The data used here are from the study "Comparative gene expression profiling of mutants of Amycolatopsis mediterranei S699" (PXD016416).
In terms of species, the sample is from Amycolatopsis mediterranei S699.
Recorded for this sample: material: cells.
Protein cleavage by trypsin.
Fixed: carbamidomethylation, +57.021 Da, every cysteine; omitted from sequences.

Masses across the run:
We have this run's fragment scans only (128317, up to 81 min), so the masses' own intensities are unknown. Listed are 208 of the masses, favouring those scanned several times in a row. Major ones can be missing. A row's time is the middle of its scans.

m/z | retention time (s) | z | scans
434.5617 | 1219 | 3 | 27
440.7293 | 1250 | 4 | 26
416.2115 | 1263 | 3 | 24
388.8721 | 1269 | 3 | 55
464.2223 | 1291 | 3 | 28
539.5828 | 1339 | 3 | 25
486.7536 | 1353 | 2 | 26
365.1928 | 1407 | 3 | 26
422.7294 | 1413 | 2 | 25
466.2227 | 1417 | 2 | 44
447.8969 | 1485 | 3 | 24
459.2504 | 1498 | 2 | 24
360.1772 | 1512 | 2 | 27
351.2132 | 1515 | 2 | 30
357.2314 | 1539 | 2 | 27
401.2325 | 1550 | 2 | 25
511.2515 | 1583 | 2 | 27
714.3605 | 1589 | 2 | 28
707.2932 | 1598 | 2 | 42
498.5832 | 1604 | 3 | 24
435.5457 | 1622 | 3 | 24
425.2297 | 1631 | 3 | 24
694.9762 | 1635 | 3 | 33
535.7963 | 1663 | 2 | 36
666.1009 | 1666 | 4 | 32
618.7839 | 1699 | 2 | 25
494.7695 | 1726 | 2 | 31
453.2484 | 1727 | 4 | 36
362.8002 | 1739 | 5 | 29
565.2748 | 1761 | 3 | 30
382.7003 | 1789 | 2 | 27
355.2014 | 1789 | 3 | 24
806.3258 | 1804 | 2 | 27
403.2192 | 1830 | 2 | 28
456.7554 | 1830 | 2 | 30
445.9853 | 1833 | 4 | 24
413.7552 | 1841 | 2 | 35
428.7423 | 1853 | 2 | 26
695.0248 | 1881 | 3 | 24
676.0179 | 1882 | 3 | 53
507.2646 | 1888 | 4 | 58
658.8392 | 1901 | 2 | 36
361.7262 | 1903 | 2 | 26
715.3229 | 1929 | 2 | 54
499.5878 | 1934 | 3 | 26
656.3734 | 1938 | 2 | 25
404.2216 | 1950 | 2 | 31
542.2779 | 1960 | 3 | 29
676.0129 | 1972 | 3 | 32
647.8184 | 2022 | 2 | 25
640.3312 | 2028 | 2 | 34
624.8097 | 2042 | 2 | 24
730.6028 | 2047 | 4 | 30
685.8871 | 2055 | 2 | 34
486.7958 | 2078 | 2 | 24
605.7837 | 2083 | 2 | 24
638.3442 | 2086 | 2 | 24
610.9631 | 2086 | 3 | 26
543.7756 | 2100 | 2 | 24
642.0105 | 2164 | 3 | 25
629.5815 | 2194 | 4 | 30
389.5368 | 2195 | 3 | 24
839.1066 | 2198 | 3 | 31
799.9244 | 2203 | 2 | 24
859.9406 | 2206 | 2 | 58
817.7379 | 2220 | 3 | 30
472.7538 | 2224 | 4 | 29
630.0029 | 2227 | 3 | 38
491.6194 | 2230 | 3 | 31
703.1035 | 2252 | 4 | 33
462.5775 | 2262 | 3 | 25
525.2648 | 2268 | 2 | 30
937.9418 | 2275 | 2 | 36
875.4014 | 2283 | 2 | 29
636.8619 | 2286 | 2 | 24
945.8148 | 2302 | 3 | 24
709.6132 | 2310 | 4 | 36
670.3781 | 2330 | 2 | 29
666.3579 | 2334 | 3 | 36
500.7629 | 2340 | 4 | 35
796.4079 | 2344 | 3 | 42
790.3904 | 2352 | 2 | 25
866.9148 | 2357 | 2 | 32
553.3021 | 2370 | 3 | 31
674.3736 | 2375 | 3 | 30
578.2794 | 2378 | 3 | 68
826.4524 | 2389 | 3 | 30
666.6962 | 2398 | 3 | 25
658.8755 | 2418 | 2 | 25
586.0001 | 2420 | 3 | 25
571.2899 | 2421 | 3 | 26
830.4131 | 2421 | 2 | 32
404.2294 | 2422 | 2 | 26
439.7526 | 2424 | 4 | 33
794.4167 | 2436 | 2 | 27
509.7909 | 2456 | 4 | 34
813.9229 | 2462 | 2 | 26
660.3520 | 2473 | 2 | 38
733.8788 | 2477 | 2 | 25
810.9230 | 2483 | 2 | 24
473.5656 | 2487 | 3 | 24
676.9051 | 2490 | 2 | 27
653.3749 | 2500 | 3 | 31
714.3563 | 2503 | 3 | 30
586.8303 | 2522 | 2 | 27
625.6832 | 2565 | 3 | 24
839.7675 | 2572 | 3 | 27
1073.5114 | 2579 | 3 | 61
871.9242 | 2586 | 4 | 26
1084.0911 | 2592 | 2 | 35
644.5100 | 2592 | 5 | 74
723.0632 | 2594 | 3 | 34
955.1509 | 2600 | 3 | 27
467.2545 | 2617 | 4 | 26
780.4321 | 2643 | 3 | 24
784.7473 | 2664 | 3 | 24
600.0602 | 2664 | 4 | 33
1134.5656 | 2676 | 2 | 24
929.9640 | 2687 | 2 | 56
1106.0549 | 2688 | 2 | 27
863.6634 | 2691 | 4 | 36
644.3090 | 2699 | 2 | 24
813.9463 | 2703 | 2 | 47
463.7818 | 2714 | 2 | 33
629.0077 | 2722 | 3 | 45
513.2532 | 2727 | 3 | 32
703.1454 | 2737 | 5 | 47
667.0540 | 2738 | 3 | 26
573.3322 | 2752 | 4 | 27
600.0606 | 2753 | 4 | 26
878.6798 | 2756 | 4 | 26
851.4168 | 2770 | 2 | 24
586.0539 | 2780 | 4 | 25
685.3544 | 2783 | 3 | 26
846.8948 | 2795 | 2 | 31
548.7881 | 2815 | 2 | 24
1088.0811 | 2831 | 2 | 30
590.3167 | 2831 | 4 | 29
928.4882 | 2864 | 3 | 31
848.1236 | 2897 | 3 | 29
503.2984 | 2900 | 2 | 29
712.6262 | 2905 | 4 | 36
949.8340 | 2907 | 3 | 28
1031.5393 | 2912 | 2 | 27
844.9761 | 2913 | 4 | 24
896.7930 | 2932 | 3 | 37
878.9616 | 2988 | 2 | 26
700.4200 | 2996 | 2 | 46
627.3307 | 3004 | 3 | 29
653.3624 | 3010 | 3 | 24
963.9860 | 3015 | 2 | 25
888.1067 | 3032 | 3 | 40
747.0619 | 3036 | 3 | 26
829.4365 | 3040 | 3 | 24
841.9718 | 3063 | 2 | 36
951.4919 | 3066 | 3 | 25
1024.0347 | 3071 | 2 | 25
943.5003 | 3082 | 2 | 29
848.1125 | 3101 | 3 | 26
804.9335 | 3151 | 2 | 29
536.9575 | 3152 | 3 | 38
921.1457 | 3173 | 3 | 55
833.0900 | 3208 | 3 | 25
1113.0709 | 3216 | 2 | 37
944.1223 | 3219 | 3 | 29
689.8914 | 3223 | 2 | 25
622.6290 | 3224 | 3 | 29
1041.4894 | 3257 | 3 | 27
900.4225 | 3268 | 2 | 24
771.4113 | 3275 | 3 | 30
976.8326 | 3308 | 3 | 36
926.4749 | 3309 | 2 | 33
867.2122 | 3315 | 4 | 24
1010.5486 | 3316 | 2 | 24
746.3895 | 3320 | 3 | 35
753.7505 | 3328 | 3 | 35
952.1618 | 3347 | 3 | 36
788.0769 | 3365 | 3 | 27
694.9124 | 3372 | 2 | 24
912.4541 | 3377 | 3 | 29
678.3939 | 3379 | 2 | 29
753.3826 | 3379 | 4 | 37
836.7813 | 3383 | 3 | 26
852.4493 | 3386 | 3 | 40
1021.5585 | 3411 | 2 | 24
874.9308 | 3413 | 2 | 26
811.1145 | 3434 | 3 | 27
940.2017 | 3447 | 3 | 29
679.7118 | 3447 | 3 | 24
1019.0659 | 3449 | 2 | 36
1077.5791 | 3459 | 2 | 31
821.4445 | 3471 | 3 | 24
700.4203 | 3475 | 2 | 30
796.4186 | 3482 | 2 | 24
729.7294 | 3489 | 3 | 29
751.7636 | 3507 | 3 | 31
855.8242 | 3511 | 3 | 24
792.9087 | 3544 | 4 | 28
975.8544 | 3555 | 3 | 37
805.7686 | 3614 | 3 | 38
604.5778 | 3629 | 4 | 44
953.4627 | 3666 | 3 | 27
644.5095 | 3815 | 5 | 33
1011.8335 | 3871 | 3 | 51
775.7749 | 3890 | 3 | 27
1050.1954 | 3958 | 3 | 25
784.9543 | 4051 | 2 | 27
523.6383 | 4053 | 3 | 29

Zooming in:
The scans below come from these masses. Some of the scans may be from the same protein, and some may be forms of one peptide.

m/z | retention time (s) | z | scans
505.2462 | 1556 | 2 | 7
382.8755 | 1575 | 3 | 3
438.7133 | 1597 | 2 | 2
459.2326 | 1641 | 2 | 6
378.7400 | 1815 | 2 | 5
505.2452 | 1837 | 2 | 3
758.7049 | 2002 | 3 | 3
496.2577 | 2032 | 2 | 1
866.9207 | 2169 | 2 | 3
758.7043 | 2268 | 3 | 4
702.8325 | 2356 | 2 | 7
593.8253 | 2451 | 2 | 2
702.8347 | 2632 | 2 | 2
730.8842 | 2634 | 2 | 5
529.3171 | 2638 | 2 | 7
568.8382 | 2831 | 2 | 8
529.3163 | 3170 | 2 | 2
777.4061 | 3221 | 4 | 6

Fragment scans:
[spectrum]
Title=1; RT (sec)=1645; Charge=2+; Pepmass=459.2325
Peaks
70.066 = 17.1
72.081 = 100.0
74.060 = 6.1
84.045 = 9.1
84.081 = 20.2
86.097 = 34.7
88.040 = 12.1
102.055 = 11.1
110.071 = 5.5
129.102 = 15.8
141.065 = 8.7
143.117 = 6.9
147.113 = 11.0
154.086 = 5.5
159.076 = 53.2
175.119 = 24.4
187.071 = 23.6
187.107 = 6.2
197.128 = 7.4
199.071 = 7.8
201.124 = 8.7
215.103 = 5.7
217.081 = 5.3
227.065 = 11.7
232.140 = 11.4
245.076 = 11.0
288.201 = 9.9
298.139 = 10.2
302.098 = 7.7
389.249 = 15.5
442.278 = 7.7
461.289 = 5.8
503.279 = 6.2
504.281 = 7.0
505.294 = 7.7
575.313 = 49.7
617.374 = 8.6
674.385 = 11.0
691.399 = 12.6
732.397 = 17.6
ID: DADLEQVK
ID confidence: high, 95%
Not ruled out: -
Protein: Galactokinase (RAM_12285, A0A9R0NUN5)
Fragment ions: 72.081 (Imm-V), 84.045 (Imm-E-18), 84.081 (Imm-K-17), 86.097 (Imm-L/I), 88.040 (a1), 102.055 (Imm-E), 129.102 (y1-18), 147.113 (y1), 159.076 (a2), 187.071 (b2), 302.098 (b3), 503.279 (y4)

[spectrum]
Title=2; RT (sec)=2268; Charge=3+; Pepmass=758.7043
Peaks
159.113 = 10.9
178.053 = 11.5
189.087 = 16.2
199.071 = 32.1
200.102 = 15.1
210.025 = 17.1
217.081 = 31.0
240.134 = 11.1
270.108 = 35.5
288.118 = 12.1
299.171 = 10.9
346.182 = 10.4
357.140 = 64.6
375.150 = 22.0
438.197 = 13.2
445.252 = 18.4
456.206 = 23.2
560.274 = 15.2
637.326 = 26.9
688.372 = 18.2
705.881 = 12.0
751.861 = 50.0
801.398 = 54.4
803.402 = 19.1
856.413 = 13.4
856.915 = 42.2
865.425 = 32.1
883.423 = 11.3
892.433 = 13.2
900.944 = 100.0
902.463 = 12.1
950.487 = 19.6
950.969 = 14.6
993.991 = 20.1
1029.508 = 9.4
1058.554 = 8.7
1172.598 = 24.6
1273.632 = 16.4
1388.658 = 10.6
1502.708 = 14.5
ID: DTASVAQVNDTGGGVVDKDVNGR
ID confidence: very high, 99%
Not ruled out: -
Protein: Uncharacterized protein (RAM_01195, A0A9R0NQE9)
Fragment ions: 189.087 (a2), 199.071 (b2-18), 200.102 (internal AQ), 217.081 (b2), 270.108 (b3-18), 288.118 (b3), 299.171 (internal VAQ), 346.182 (y3), 357.140 (b4-18), 375.150 (b4), 445.252 (y4), 456.206 (b5-18), 560.274 (y5), 637.326 (y13(2+)), 688.372 (y6), 751.861 (y15(2+)), 801.398 (y16(2+)), 803.402 (y7), 856.413 (y17-18(2+)), 856.915 (y17-17(2+)), 865.425 (y17(2+)), 892.433 (y18-17(2+)), 900.944 (y18(2+)), 902.463 (y8), 950.487 (y19(2+)), 993.991 (y20(2+)), 1029.508 (y21(2+)), 1058.554 (y10), 1172.598 (y12), 1273.632 (y13), 1388.658 (y14), 1502.708 (y15)

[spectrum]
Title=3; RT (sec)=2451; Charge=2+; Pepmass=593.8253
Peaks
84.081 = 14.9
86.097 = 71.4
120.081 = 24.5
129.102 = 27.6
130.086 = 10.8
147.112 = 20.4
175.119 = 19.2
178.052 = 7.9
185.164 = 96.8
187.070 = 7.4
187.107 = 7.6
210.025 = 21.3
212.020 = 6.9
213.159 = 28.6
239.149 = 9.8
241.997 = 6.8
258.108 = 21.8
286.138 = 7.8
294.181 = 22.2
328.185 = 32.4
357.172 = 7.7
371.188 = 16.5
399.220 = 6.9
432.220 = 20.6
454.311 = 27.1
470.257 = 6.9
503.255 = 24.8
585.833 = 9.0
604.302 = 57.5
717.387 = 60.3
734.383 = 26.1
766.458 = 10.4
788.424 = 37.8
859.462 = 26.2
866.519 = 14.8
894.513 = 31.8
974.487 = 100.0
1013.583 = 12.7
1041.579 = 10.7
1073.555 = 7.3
ID: LVDAALTAGAER
ID confidence: very high, 99%
Not ruled out: -
Protein: Heme-binding protein (RAM_06380, A0A9R0NSB4)
Fragment ions: 86.097 (Imm-L/I), 175.119 (y1), 185.164 (a2), 187.070 (internal DA), 213.159 (b2), 258.108 (internal DAA), 286.138 (internal VDA), 328.185 (b3), 371.188 (internal DAAL), 399.220 (b4), 432.220 (y4), 470.257 (b5), 503.255 (y5), 604.302 (y6), 717.387 (y7), 788.424 (y8), 859.462 (y9), 974.487 (y10), 1073.555 (y11)
Probably mixed in: VRVVPGTGQFK (2+), giving 147.112 (y1), 294.181 (y2), 454.311 (b4), 734.383 (y7), 766.458 (b8), 894.513 (b9), 1041.579 (b10)

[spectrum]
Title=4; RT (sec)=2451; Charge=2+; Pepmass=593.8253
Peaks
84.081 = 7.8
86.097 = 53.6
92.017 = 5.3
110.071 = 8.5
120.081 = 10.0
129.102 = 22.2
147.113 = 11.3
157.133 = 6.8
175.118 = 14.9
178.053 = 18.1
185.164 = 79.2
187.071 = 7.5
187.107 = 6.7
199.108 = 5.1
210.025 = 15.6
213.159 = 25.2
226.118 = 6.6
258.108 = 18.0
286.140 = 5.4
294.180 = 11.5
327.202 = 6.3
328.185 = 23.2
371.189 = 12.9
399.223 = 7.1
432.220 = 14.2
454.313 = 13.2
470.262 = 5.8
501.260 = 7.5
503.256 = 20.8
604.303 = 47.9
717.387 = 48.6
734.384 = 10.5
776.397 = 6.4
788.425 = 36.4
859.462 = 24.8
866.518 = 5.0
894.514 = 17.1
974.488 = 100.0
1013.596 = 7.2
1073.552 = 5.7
Same precursor as scan 3 and at about the same time. Shared peaks include that scan's y4, y5, y6, y7, y8, y9, y10 and y11.
ID: LVDAALTAGAER
ID confidence: very high, 99%
Not ruled out: -
Protein: Heme-binding protein (RAM_06380, A0A9R0NSB4)
Fragment ions: 86.097 (Imm-L/I), 175.118 (y1), 185.164 (a2), 187.071 (internal DA), 213.159 (b2), 258.108 (internal DAA), 286.140 (internal VDA), 328.185 (b3), 371.189 (internal DAAL), 399.223 (b4), 432.220 (y4), 470.262 (b5), 503.256 (y5), 604.303 (y6), 717.387 (y7), 788.425 (y8), 859.462 (y9), 974.488 (y10), 1073.552 (y11)

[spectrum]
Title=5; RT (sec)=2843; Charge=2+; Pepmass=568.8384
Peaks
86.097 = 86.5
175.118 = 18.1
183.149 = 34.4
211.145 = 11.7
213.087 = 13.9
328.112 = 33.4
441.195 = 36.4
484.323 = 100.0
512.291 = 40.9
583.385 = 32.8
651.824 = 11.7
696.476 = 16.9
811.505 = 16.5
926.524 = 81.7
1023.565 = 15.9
ID: LPDDLVPLVR
ID confidence: very high, 99%
Not ruled out: -
Protein: Galactokinase (RAM_12285, A0A9R0NUN5)
Fragment ions: 86.097 (Imm-L/I), 175.118 (y1), 183.149 (a2), 211.145 (b2), 213.087 (internal PD), 328.112 (internal PDD), 441.195 (b4), 484.323 (y4), 512.291 (y9(2+)), 583.385 (y5), 696.476 (y6), 811.505 (y7), 926.524 (y8), 1023.565 (y9)

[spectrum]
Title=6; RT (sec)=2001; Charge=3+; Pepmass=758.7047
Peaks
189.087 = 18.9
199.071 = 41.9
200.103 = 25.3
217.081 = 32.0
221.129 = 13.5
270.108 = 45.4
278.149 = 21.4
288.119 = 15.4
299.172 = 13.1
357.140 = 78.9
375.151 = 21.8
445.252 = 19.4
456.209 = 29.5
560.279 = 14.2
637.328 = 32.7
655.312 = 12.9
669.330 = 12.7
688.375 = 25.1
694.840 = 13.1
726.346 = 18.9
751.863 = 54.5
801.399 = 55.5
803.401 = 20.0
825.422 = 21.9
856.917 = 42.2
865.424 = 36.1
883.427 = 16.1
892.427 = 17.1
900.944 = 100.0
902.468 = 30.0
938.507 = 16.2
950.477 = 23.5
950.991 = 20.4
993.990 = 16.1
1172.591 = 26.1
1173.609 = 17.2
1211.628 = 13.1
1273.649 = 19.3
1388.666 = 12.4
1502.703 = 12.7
Same precursor as scan 2, but 4 min earlier. Recurring here: that scan's y14, y15, y15(2+), y16(2+), y17(2+), y18(2+), y19(2+) and y20(2+).
ID: DTASVAQVNDTGGGVVDKDVNGR
ID confidence: very high, 99%
Not ruled out: -
Protein: Uncharacterized protein (RAM_01195, A0A9R0NQE9)
Fragment ions: 189.087 (a2), 199.071 (b2-18), 200.103 (internal AQ), 217.081 (b2), 270.108 (b3-18), 288.119 (b3), 299.172 (internal VAQ), 357.140 (b4-18), 375.151 (b4), 445.252 (y4), 456.209 (b5-18), 560.279 (y5), 637.328 (y13(2+)), 688.375 (y6), 694.840 (y14(2+)), 751.863 (y15(2+)), 801.399 (y16(2+)), 803.401 (y7), 856.917 (y17-17(2+)), 865.424 (y17(2+)), 892.427 (y18-17(2+)), 900.944 (y18(2+)), 902.468 (y8), 950.477 (y19(2+)), 993.990 (y20(2+)), 1172.591 (y12), 1273.649 (y13), 1388.666 (y14), 1502.703 (y15)

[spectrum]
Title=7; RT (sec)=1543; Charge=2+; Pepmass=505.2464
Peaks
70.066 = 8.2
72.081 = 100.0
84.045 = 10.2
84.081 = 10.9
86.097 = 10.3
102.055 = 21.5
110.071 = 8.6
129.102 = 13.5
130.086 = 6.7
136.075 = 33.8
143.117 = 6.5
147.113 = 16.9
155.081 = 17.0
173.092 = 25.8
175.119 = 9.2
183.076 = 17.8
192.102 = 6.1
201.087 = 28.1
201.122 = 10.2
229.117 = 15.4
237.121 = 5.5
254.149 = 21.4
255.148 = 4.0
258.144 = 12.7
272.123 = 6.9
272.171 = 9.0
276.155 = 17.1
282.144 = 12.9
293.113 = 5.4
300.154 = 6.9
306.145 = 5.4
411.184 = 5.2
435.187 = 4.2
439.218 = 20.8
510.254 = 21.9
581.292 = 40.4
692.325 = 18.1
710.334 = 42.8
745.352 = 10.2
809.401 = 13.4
ID: EAVEAAYEK
ID confidence: very high, 99%
Not ruled out: -
Protein: Galactokinase (RAM_12285, A0A9R0NUN5)
Fragment ions: 72.081 (Imm-V), 84.045 (Imm-E-18), 84.081 (Imm-K-17), 102.055 (a1), 129.102 (y1-18), 130.086 (y1-17), 136.075 (Imm-Y), 147.113 (y1), 173.092 (a2), 183.076 (b2-18), 201.087 (b2), 201.122 (internal VE-28), 229.117 (internal VE), 258.144 (y2-18), 272.123 (internal EAA), 276.155 (y2), 282.144 (b3-18), 293.113 (internal YE), 300.154 (b3), 306.145 (internal AAY), 411.184 (b4-18), 435.187 (internal EAAY), 439.218 (y3), 510.254 (y4), 581.292 (y5), 692.325 (y6-18), 710.334 (y6), 809.401 (y7)

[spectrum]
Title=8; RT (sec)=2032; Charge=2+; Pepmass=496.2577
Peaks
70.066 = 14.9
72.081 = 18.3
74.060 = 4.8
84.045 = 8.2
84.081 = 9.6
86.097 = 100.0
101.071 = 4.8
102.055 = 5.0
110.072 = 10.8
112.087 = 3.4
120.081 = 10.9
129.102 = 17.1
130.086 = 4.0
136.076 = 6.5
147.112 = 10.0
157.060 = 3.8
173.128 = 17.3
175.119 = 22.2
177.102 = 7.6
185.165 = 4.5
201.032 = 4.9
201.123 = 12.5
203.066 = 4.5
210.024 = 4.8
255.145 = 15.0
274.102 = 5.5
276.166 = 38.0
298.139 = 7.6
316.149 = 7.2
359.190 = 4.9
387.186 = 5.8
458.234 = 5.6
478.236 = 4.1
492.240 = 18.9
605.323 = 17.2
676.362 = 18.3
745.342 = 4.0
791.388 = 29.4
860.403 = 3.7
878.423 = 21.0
ID: LSDAITDTR
ID confidence: very high, 99%
Not ruled out: -
Protein: Lipoprotein (RAM_03700, A0A9R0NRH6)
Fragment ions: 74.060 (Imm-T), 86.097 (Imm-L/I), 112.087 (Imm-R-17), 173.128 (a2), 175.119 (y1), 201.123 (b2), 203.066 (internal SD), 274.102 (internal SDA), 276.166 (y2), 298.139 (b3-18), 316.149 (b3), 359.190 (a4), 387.186 (b4), 492.240 (y4), 605.323 (y5), 676.362 (y6), 791.388 (y7), 860.403 (y8-18), 878.423 (y8)

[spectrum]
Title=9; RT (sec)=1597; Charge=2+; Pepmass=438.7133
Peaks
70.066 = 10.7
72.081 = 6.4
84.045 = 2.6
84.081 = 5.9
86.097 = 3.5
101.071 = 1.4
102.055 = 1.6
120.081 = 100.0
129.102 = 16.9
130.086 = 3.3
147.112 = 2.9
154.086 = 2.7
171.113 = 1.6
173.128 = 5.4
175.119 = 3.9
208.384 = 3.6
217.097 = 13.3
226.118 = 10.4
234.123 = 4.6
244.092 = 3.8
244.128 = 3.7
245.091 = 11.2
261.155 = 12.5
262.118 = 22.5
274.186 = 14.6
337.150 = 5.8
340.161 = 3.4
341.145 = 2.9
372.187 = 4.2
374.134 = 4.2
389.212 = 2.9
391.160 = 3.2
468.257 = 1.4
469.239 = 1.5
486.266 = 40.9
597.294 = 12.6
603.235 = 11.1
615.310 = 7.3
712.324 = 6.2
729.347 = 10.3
ID: FNEPQNK
ID confidence: very high, 99%
Not ruled out: -
Protein: Uncharacterized protein (RAM_01195, A0A9R0NQE9)
Fragment ions: 70.066 (Imm-P), 84.045 (Imm-E-18), 84.081 (Imm-K-17), 101.071 (Imm-Q), 102.055 (Imm-E), 120.081 (Imm-F), 129.102 (y1-18), 130.086 (y1-17), 147.112 (y1), 226.118 (internal PQ), 234.123 (a2), 244.092 (internal NE), 244.128 (y2-17), 245.091 (b2-17), 261.155 (y2), 262.118 (b2), 340.161 (internal PQN), 341.145 (internal NEP), 372.187 (y3-17), 374.134 (b3-17), 389.212 (y3), 391.160 (b3), 468.257 (y4-18), 469.239 (y4-17), 486.266 (y4), 597.294 (y5-18), 615.310 (y5), 712.324 (y6-17), 729.347 (y6)

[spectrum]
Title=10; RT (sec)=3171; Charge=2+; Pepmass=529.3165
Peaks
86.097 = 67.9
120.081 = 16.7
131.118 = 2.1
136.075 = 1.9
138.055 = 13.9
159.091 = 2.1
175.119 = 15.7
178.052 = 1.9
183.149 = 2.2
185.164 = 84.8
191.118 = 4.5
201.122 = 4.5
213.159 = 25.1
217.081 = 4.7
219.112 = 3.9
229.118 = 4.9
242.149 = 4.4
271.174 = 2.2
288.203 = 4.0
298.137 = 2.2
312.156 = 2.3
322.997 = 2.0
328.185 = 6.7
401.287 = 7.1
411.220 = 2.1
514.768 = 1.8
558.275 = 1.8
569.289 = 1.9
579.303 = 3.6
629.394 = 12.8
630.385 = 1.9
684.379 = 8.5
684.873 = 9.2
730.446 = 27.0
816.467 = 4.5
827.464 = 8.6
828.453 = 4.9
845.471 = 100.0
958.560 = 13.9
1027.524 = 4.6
ID: VLDTVELLR
ID confidence: very high, 99%
Not ruled out: -
Protein: Galactokinase (RAM_12285, A0A9R0NUN5)
Fragment ions: 86.097 (Imm-L/I), 175.119 (y1), 185.164 (a2), 201.122 (internal TV), 213.159 (b2), 217.081 (internal DT), 229.118 (internal LD), 271.174 (y2-17), 288.203 (y2), 328.185 (b3), 401.287 (y3), 411.220 (b4-18), 629.394 (y5), 730.446 (y6), 827.464 (y7-18), 828.453 (y7-17), 845.471 (y7), 958.560 (y8)

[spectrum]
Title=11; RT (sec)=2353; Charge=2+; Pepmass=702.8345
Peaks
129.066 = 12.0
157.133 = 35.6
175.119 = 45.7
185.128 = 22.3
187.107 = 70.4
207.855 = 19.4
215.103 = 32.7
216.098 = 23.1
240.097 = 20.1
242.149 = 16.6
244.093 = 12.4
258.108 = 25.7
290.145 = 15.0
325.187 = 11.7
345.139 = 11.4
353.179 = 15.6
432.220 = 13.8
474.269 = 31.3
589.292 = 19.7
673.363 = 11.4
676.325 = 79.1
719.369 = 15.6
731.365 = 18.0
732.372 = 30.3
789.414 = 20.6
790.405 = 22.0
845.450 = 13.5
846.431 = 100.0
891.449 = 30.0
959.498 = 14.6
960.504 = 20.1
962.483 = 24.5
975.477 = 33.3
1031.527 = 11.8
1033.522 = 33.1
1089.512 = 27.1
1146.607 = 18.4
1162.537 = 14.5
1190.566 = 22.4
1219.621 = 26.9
ID: DVTNEGLSDALDR
ID confidence: very high, 99%
Not ruled out: -
Protein: Galactokinase (RAM_12285, A0A9R0NUN5)
Fragment ions: 157.133 (internal AL-28), 175.119 (y1), 185.128 (internal AL), 187.107 (a2), 215.103 (b2), 216.098 (internal TN), 244.093 (internal NE), 290.145 (y2), 345.139 (internal TNE), 474.269 (y4), 589.292 (y5), 676.325 (y6), 789.414 (y7), 846.431 (y8), 975.477 (y9), 1089.512 (y10), 1190.566 (y11)
Probably mixed in: EQIAATASISAADR (2+), giving 258.108 (b2), 432.220 (y4), 719.369 (y7), 790.405 (y8), 891.449 (y9), 962.483 (y10), 1033.522 (y11), 1146.607 (y12)

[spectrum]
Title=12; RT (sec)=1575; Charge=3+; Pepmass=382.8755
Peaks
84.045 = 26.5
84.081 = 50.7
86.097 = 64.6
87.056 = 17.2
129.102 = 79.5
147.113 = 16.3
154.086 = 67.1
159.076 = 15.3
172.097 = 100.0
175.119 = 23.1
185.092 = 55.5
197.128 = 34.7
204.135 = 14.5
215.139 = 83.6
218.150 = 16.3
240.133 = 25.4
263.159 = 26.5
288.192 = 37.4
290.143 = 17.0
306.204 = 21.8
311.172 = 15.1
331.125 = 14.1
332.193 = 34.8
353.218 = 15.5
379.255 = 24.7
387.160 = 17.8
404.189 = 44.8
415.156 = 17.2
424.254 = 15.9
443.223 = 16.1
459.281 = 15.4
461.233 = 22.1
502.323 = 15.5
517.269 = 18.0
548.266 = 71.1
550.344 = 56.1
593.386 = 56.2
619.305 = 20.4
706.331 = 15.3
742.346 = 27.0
ID: QKIASASENAK
ID confidence: very high, 99%
Not ruled out: -
Protein: Uncharacterized protein (RAM_01195, A0A9R0NQE9)
Fragment ions: 84.045 (Imm-E-18), 84.081 (Imm-K-17), 86.097 (Imm-L/I), 87.056 (Imm-N), 129.102 (y1-18), 147.113 (y1), 218.150 (y2), 240.133 (b2-17), 331.125 (internal SEN), 332.193 (y3), 353.218 (b3-17), 424.254 (b4-17), 443.223 (y4-18), 461.233 (y4), 548.266 (y5), 619.305 (y6), 706.331 (y7)

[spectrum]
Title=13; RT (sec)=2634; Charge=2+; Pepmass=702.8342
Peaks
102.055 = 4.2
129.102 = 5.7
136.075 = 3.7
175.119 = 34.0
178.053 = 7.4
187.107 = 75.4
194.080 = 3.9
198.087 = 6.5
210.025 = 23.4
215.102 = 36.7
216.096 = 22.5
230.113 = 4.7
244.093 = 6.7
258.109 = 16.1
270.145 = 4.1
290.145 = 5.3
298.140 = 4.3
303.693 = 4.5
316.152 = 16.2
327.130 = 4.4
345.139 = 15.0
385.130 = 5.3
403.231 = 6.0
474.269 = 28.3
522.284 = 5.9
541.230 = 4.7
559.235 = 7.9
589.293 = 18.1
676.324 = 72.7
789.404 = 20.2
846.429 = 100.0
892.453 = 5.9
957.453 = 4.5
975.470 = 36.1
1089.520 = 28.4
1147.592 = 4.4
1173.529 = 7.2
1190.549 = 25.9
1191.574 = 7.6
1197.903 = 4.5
The same precursor as scan 11, but 5 min later. Shared peaks include that scan's y4, y5, y6, y7, y8, y9, y10 and y11.
ID: DVTNEGLSDALDR
ID confidence: very high, 99%
Not ruled out: -
Protein: Galactokinase (RAM_12285, A0A9R0NUN5)
Fragment ions: 102.055 (Imm-E), 175.119 (y1), 187.107 (a2), 198.087 (internal TN-18), 215.102 (b2), 216.096 (internal TN), 244.093 (internal NE), 290.145 (y2), 298.140 (b3-18), 316.152 (b3), 327.130 (internal TNE-18), 345.139 (internal TNE), 403.231 (y3), 474.269 (y4), 541.230 (b5-18), 559.235 (b5), 589.293 (y5), 676.324 (y6), 789.404 (y7), 846.429 (y8), 957.453 (y9-18), 975.470 (y9), 1089.520 (y10), 1173.529 (y11-17), 1190.549 (y11)

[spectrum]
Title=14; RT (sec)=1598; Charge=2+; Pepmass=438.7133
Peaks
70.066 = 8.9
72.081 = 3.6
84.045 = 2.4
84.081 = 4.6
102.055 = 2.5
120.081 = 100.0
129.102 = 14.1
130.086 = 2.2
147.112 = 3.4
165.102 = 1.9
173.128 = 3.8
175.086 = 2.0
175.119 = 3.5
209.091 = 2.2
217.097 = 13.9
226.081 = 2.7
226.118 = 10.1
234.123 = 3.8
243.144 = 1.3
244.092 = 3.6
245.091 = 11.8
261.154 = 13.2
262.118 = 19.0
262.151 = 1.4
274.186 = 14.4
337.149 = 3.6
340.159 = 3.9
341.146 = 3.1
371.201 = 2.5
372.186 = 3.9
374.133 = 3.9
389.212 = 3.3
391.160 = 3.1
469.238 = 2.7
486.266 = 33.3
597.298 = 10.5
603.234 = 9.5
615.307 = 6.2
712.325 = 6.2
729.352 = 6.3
Same precursor as scan 9 and at about the same time. The peaks in common include scan 9's b2, b3, y1, y2, y3, y4, y5 and y6.
ID: FNEPQNK
ID confidence: very high, 99%
Not ruled out: -
Protein: Uncharacterized protein (RAM_01195, A0A9R0NQE9)
Fragment ions: 70.066 (Imm-P), 84.045 (Imm-E-18), 84.081 (Imm-K-17), 102.055 (Imm-E), 120.081 (Imm-F), 129.102 (y1-18), 130.086 (y1-17), 147.112 (y1), 226.081 (internal NE-18), 226.118 (internal PQ), 234.123 (a2), 243.144 (y2-18), 244.092 (internal NE), 245.091 (b2-17), 261.154 (y2), 262.118 (b2), 340.159 (internal PQN), 341.146 (internal NEP), 371.201 (y3-18), 372.186 (y3-17), 374.133 (b3-17), 389.212 (y3), 391.160 (b3), 469.238 (y4-17), 486.266 (y4), 597.298 (y5-18), 615.307 (y5), 712.325 (y6-17), 729.352 (y6)

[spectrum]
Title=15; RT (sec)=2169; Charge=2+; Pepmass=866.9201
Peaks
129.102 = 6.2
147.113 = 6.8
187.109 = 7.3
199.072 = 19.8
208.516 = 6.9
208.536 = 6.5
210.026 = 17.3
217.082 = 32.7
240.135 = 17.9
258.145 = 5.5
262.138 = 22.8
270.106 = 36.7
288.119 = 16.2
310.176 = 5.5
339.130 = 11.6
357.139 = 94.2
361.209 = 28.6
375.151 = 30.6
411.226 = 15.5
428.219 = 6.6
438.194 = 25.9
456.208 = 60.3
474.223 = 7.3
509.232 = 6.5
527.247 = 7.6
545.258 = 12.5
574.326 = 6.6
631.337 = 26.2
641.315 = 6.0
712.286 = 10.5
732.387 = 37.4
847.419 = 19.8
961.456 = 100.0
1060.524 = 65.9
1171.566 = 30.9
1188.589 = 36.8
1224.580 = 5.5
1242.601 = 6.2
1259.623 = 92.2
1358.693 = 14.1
Against scan 2, the neutral mass is about 541.27 Da lighter. Recurring here: that scan's b2, b3 and b4. Moved by the same mass: that scan's y7 to 262.138 (y2 here), y12 to 631.337 (y7 here), y15 to 961.456 (y10 here).
ID: DTASVAQVNDTGGGVVDK
ID confidence: very high, 99%
Not ruled out: -
Protein: Uncharacterized protein (RAM_01195, A0A9R0NQE9)
Fragment ions: 129.102 (y1-18), 147.113 (y1), 187.109 (internal SV), 199.072 (b2-18), 217.082 (b2), 240.135 (internal ASV-18), 258.145 (internal ASV), 262.138 (y2), 270.106 (b3-18), 288.119 (b3), 357.139 (b4-18), 361.209 (y3), 375.151 (b4), 456.208 (b5-18), 474.223 (b5), 527.247 (b6-18), 545.258 (b6), 574.326 (y6), 631.337 (y7), 732.387 (y8), 847.419 (y9), 961.456 (y10), 1060.524 (y11), 1171.566 (y12-17), 1188.589 (y12), 1242.601 (y13-17), 1259.623 (y13), 1358.693 (y14)

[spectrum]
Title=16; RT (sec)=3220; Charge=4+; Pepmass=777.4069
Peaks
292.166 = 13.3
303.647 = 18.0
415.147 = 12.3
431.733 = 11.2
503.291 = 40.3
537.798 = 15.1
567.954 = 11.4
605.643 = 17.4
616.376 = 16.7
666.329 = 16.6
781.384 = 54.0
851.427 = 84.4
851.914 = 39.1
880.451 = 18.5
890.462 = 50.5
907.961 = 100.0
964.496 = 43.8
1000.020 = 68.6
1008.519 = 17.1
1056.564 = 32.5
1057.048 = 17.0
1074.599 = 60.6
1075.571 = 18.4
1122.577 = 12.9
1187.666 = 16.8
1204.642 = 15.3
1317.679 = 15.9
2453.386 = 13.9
ID: none found

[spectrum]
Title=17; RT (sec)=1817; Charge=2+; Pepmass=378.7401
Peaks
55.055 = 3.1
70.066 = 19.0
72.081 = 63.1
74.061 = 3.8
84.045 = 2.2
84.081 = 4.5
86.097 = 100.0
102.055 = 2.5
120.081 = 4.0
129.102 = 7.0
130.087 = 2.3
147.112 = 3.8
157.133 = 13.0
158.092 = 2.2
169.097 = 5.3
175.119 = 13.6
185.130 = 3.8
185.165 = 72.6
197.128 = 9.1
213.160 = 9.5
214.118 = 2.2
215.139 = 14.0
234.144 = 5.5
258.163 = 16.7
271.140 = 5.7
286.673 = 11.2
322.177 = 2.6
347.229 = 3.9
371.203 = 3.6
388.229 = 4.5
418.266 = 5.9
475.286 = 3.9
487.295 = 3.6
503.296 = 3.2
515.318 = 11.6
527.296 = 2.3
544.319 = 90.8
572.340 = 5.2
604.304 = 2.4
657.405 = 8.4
ID: VIGVNVR
ID confidence: high, 95%
Not ruled out: -
Protein: Uncharacterized protein (RAM_01195, A0A9R0NQE9)
Fragment ions: 72.081 (Imm-V), 86.097 (Imm-L/I), 158.092 (y1-17), 175.119 (y1), 185.165 (a2), 213.160 (b2), 214.118 (internal VN), 271.140 (internal GVN), 371.203 (y3-17), 388.229 (y3), 487.295 (y4), 527.296 (y5-17), 544.319 (y5), 657.405 (y6)

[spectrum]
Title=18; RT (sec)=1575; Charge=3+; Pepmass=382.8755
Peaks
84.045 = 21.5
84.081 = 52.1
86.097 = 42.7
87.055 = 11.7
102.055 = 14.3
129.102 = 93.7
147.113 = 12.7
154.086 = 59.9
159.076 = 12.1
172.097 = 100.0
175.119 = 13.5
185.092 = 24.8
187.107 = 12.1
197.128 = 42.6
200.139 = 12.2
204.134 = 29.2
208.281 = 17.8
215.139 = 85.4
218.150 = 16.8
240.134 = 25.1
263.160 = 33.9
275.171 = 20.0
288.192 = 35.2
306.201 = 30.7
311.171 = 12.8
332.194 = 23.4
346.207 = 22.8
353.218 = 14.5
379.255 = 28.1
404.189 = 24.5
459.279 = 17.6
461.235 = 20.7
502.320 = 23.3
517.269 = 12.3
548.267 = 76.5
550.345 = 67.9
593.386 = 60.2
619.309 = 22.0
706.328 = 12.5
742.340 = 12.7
Same precursor as scan 12 and at about the same time. Shared peaks include scan 12's y1, y2, y3, y4, y5 and y6.
ID: QKIASASENAK
ID confidence: very high, 99%
Not ruled out: -
Protein: Uncharacterized protein (RAM_01195, A0A9R0NQE9)
Fragment ions: 84.045 (Imm-E-18), 84.081 (Imm-K-17), 86.097 (Imm-L/I), 87.055 (Imm-N), 102.055 (Imm-E), 129.102 (y1-18), 147.113 (y1), 200.139 (y2-18), 218.150 (y2), 240.134 (b2-17), 332.194 (y3), 353.218 (b3-17), 461.235 (y4), 548.267 (y5), 619.309 (y6)

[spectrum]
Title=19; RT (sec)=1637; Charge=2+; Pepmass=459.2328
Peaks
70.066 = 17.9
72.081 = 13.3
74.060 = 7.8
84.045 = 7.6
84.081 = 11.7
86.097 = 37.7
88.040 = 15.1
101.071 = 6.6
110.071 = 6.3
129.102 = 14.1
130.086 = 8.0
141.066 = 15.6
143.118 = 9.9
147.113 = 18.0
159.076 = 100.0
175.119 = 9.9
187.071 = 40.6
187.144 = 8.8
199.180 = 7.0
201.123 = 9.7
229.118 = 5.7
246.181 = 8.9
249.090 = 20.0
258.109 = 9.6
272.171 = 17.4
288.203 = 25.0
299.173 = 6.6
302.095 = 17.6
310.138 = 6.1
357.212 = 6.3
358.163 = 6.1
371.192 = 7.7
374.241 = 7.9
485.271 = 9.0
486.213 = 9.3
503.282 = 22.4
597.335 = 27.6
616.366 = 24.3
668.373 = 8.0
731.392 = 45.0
The same precursor as scan 1 and at about the same time. Shared peaks include scan 1's b2, b3, y1 and y4.
ID: DADLEQVK
ID confidence: very high, 99%
Not ruled out: -
Protein: Galactokinase (RAM_12285, A0A9R0NUN5)
Fragment ions: 72.081 (Imm-V), 84.045 (Imm-E-18), 84.081 (Imm-K-17), 86.097 (Imm-L/I), 88.040 (a1), 101.071 (Imm-Q), 129.102 (y1-18), 130.086 (y1-17), 147.113 (y1), 159.076 (a2), 187.071 (b2), 201.123 (internal DL-28), 229.118 (internal DL), 246.181 (y2), 258.109 (internal EQ), 302.095 (b3), 357.212 (y3-17), 358.163 (internal DLE), 371.192 (internal LEQ), 374.241 (y3), 485.271 (y4-18), 503.282 (y4), 616.366 (y5), 731.392 (y6)

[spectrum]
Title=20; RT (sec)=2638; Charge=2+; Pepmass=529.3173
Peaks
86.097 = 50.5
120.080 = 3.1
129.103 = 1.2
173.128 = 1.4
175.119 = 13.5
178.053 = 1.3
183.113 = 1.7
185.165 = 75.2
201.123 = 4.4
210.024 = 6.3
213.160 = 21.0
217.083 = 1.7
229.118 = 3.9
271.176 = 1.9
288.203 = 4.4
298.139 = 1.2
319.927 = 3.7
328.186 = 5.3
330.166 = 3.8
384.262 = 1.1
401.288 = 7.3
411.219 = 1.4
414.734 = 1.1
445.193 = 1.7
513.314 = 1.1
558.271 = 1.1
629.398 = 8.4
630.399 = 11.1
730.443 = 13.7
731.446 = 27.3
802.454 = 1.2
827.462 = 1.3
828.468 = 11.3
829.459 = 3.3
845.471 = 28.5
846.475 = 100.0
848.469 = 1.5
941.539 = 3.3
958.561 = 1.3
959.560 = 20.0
The same precursor as scan 10, but 9 min earlier. Recurring here: that scan's b3, y1, y2, y3, y5, y6, y7 and y8.
ID: VLDTVELLR
ID confidence: very high, 99%
Not ruled out: -
Protein: Galactokinase (RAM_12285, A0A9R0NUN5)
Fragment ions: 86.097 (Imm-L/I), 173.128 (internal TV-28), 175.119 (y1), 183.113 (internal TV-18), 185.165 (a2), 201.123 (internal TV), 213.160 (b2), 217.083 (internal DT), 229.118 (internal LD), 271.176 (y2-17), 288.203 (y2), 328.186 (b3), 330.166 (internal LDT), 384.262 (y3-17), 401.288 (y3), 411.219 (b4-18), 445.193 (internal DTVE), 629.398 (y5), 730.443 (y6), 827.462 (y7-18), 845.471 (y7), 941.539 (y8-17), 958.561 (y8)

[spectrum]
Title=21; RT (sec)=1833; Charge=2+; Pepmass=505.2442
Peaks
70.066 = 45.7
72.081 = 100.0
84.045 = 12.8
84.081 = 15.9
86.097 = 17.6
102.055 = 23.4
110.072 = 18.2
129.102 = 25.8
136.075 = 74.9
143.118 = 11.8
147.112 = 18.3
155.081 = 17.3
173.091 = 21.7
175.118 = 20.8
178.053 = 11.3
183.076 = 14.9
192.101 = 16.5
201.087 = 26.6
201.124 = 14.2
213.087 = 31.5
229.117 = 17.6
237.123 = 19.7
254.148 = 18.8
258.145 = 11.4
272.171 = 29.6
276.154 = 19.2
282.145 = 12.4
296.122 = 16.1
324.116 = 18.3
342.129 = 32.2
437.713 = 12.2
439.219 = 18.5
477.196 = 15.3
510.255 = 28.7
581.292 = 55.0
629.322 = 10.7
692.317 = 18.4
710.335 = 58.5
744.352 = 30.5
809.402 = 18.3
Same precursor as scan 7, but 5 min later. Shared peaks include scan 7's b2, y1, y2, y3, y4, y5, y6 and y7.
ID: EAVEAAYEK
ID confidence: very high, 99%
Not ruled out: -
Protein: Galactokinase (RAM_12285, A0A9R0NUN5)
Fragment ions: 72.081 (Imm-V), 84.045 (Imm-E-18), 84.081 (Imm-K-17), 102.055 (a1), 129.102 (y1-18), 136.075 (Imm-Y), 147.112 (y1), 173.091 (a2), 183.076 (b2-18), 201.087 (b2), 201.124 (internal VE-28), 229.117 (internal VE), 258.145 (y2-18), 276.154 (y2), 282.145 (b3-18), 439.219 (y3), 510.255 (y4), 581.292 (y5), 692.317 (y6-18), 710.335 (y6), 809.402 (y7)

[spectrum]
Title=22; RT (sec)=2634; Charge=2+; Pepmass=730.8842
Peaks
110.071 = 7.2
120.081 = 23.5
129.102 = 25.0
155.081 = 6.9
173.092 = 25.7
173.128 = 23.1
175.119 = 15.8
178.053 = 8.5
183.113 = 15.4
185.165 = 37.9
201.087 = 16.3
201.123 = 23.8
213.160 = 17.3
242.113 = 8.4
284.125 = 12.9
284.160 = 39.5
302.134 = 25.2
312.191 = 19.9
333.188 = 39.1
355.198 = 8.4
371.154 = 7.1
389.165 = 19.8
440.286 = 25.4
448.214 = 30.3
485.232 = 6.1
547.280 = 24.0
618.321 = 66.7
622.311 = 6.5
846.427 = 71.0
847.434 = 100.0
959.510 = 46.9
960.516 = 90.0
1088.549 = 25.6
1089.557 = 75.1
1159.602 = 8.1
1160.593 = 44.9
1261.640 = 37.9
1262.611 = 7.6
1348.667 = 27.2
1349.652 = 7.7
ID: ISTAELDLAVDSAR
ID confidence: very high, 99%
Not ruled out: -
Protein: Galactokinase (RAM_12285, A0A9R0NUN5)
Fragment ions: 173.128 (a2), 175.119 (y1), 183.113 (b2-18), 201.123 (b2), 284.125 (internal TAE-18), 284.160 (b3-18), 302.134 (internal TAE), 333.188 (y3), 355.198 (b4-18), 389.165 (internal STAE), 448.214 (y4), 547.280 (y5), 618.321 (y6), 622.311 (y12-17(2+)), 846.427 (y8), 959.510 (y9), 1088.549 (y10), 1159.602 (y11)

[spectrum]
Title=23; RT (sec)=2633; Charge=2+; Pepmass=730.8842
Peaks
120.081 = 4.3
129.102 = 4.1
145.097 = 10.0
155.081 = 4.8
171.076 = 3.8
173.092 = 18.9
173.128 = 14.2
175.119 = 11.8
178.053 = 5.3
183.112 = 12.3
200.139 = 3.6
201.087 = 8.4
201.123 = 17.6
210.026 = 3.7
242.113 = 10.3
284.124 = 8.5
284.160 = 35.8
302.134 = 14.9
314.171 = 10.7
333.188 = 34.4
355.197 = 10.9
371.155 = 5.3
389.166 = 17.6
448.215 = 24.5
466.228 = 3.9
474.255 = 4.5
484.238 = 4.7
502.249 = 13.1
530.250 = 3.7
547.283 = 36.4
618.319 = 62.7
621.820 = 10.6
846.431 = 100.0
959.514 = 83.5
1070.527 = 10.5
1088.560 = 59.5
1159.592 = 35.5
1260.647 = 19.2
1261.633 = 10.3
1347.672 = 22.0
The same precursor as scan 22 and at about the same time. Shared peaks include that scan's y3, y4, y5, y6, y8, y9, y10 and y11.
ID: ISTAELDLAVDSAR
ID confidence: very high, 99%
Not ruled out: -
Protein: Galactokinase (RAM_12285, A0A9R0NUN5)
Fragment ions: 145.097 (internal TA-28), 155.081 (internal TA-18), 173.092 (internal TA), 173.128 (a2), 175.119 (y1), 183.112 (b2-18), 201.087 (internal AE), 201.123 (b2), 284.124 (internal TAE-18), 284.160 (b3-18), 302.134 (internal TAE), 314.171 (internal AEL), 333.188 (y3), 355.197 (b4-18), 389.166 (internal STAE), 448.215 (y4), 474.255 (a5), 484.238 (b5-18), 502.249 (b5), 530.250 (y5-17), 547.283 (y5), 618.319 (y6), 621.820 (y12-18(2+)), 846.431 (y8), 959.514 (y9), 1088.560 (y10), 1159.592 (y11), 1260.647 (y12), 1347.672 (y13)

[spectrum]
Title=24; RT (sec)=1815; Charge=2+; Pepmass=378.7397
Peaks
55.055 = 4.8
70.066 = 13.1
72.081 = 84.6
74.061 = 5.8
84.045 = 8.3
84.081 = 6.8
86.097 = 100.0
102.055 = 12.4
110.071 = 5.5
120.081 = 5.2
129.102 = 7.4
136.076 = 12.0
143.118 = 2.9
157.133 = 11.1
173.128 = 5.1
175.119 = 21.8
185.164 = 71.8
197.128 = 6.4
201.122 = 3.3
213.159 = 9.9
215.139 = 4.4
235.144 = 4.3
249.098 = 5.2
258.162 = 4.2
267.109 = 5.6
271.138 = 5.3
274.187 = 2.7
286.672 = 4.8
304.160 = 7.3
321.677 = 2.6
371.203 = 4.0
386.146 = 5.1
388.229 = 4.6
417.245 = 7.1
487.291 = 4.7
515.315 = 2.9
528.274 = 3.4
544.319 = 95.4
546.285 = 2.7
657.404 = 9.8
Same precursor as scan 17 and at about the same time. Shared peaks include that scan's b2, y1, y3, y5 and y6.
ID: VIGVNVR
ID confidence: high, 95%
Not ruled out: -
Protein: Uncharacterized protein (RAM_01195, A0A9R0NQE9)
Fragment ions: 72.081 (Imm-V), 86.097 (Imm-L/I), 175.119 (y1), 185.164 (a2), 213.159 (b2), 271.138 (internal GVN), 274.187 (y2), 371.203 (y3-17), 388.229 (y3), 544.319 (y5), 657.404 (y6)

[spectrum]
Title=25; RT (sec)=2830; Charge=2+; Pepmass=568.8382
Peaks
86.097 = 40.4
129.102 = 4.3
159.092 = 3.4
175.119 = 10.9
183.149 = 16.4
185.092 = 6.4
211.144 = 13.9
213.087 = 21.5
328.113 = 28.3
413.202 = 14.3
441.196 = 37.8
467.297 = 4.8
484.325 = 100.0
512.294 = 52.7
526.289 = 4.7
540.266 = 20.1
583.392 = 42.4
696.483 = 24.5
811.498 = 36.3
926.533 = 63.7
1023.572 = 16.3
Same precursor as scan 5 and at about the same time. Shared peaks include that scan's y1, y4, y5, y6, y7, y8, y9 and y9(2+).
ID: LPDDLVPLVR
ID confidence: very high, 99%
Not ruled out: -
Protein: Galactokinase (RAM_12285, A0A9R0NUN5)
Fragment ions: 86.097 (Imm-L/I), 175.119 (y1), 183.149 (a2), 185.092 (internal PD-28), 211.144 (b2), 213.087 (internal PD), 328.113 (internal PDD), 413.202 (a4), 441.196 (b4), 467.297 (y4-17), 484.325 (y4), 512.294 (y9(2+)), 540.266 (internal PDDLV), 583.392 (y5), 696.483 (y6), 811.498 (y7), 926.533 (y8), 1023.572 (y9)

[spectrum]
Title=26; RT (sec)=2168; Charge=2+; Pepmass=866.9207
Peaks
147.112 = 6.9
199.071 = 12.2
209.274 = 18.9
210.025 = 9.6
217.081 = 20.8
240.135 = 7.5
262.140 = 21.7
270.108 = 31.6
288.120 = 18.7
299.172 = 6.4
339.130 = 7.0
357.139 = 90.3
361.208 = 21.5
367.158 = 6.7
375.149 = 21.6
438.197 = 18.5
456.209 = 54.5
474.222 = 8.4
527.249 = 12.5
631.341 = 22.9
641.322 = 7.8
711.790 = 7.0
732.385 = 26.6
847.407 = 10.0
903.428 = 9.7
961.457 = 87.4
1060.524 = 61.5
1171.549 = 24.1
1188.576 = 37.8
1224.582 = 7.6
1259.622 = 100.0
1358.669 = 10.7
Same precursor as scan 15 and at about the same time. Shared peaks include that scan's y3, y7, y8, y9, y10, y11, y12 and y13.
ID: DTASVAQVNDTGGGVVDK
ID confidence: very high, 99%
Not ruled out: -
Protein: Uncharacterized protein (RAM_01195, A0A9R0NQE9)
Fragment ions: 147.112 (y1), 199.071 (b2-18), 217.081 (b2), 262.140 (y2), 270.108 (b3-18), 288.120 (b3), 299.172 (internal VAQ), 357.139 (b4-18), 361.208 (y3), 375.149 (b4), 456.209 (b5-18), 474.222 (b5), 527.249 (b6-18), 631.341 (y7), 732.385 (y8), 847.407 (y9), 961.457 (y10), 1060.524 (y11), 1171.549 (y12-17), 1188.576 (y12), 1259.622 (y13)

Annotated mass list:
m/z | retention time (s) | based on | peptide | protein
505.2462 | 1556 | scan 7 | EAVEAAYEK | Galactokinase (A0A9R0NUN5)
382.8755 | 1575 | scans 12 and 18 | QKIASASENAK | Uncharacterized protein (A0A9R0NQE9)
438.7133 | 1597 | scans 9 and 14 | FNEPQNK | Uncharacterized protein (A0A9R0NQE9)
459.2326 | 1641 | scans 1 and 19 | DADLEQVK | Galactokinase (A0A9R0NUN5)
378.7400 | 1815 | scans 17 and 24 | VIGVNVR | Uncharacterized protein (A0A9R0NQE9)
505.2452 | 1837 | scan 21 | EAVEAAYEK | Galactokinase (A0A9R0NUN5)
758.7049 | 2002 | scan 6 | DTASVAQVNDTGGGVVDKDVNGR | Uncharacterized protein (A0A9R0NQE9)
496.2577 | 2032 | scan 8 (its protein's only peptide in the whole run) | LSDAITDTR | Lipoprotein (A0A9R0NRH6) (rests on one peptide)
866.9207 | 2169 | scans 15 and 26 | DTASVAQVNDTGGGVVDK | Uncharacterized protein (A0A9R0NQE9)
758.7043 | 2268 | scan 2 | DTASVAQVNDTGGGVVDKDVNGR | Uncharacterized protein (A0A9R0NQE9)
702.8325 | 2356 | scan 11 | DVTNEGLSDALDR | Galactokinase (A0A9R0NUN5)
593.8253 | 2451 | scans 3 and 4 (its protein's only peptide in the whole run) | LVDAALTAGAER | Heme-binding protein (A0A9R0NSB4) (rests on one peptide)
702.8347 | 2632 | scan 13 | DVTNEGLSDALDR | Galactokinase (A0A9R0NUN5)
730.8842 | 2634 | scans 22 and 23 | ISTAELDLAVDSAR | Galactokinase (A0A9R0NUN5)
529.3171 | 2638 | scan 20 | VLDTVELLR | Galactokinase (A0A9R0NUN5)
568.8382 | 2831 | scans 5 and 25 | LPDDLVPLVR | Galactokinase (A0A9R0NUN5)
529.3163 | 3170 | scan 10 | VLDTVELLR | Galactokinase (A0A9R0NUN5)
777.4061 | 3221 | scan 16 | unassigned | -

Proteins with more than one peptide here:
- Scans 1, 5, 7, 10, 11, 13, 19, 20, 21, 22, 23 and 25: 6 peptides of Galactokinase (RAM_12285, A0A9R0NUN5). These scans cover residues 256-278, 287-295, 319-332 and 356-372 of its 394 residues.
- Scans 2, 6, 9, 12, 14, 15, 17, 18, 24 and 26: 5 peptides of Uncharacterized protein (RAM_01195, A0A9R0NQE9). These scans cover residues 7-13 and 25-65 of its 122 residues.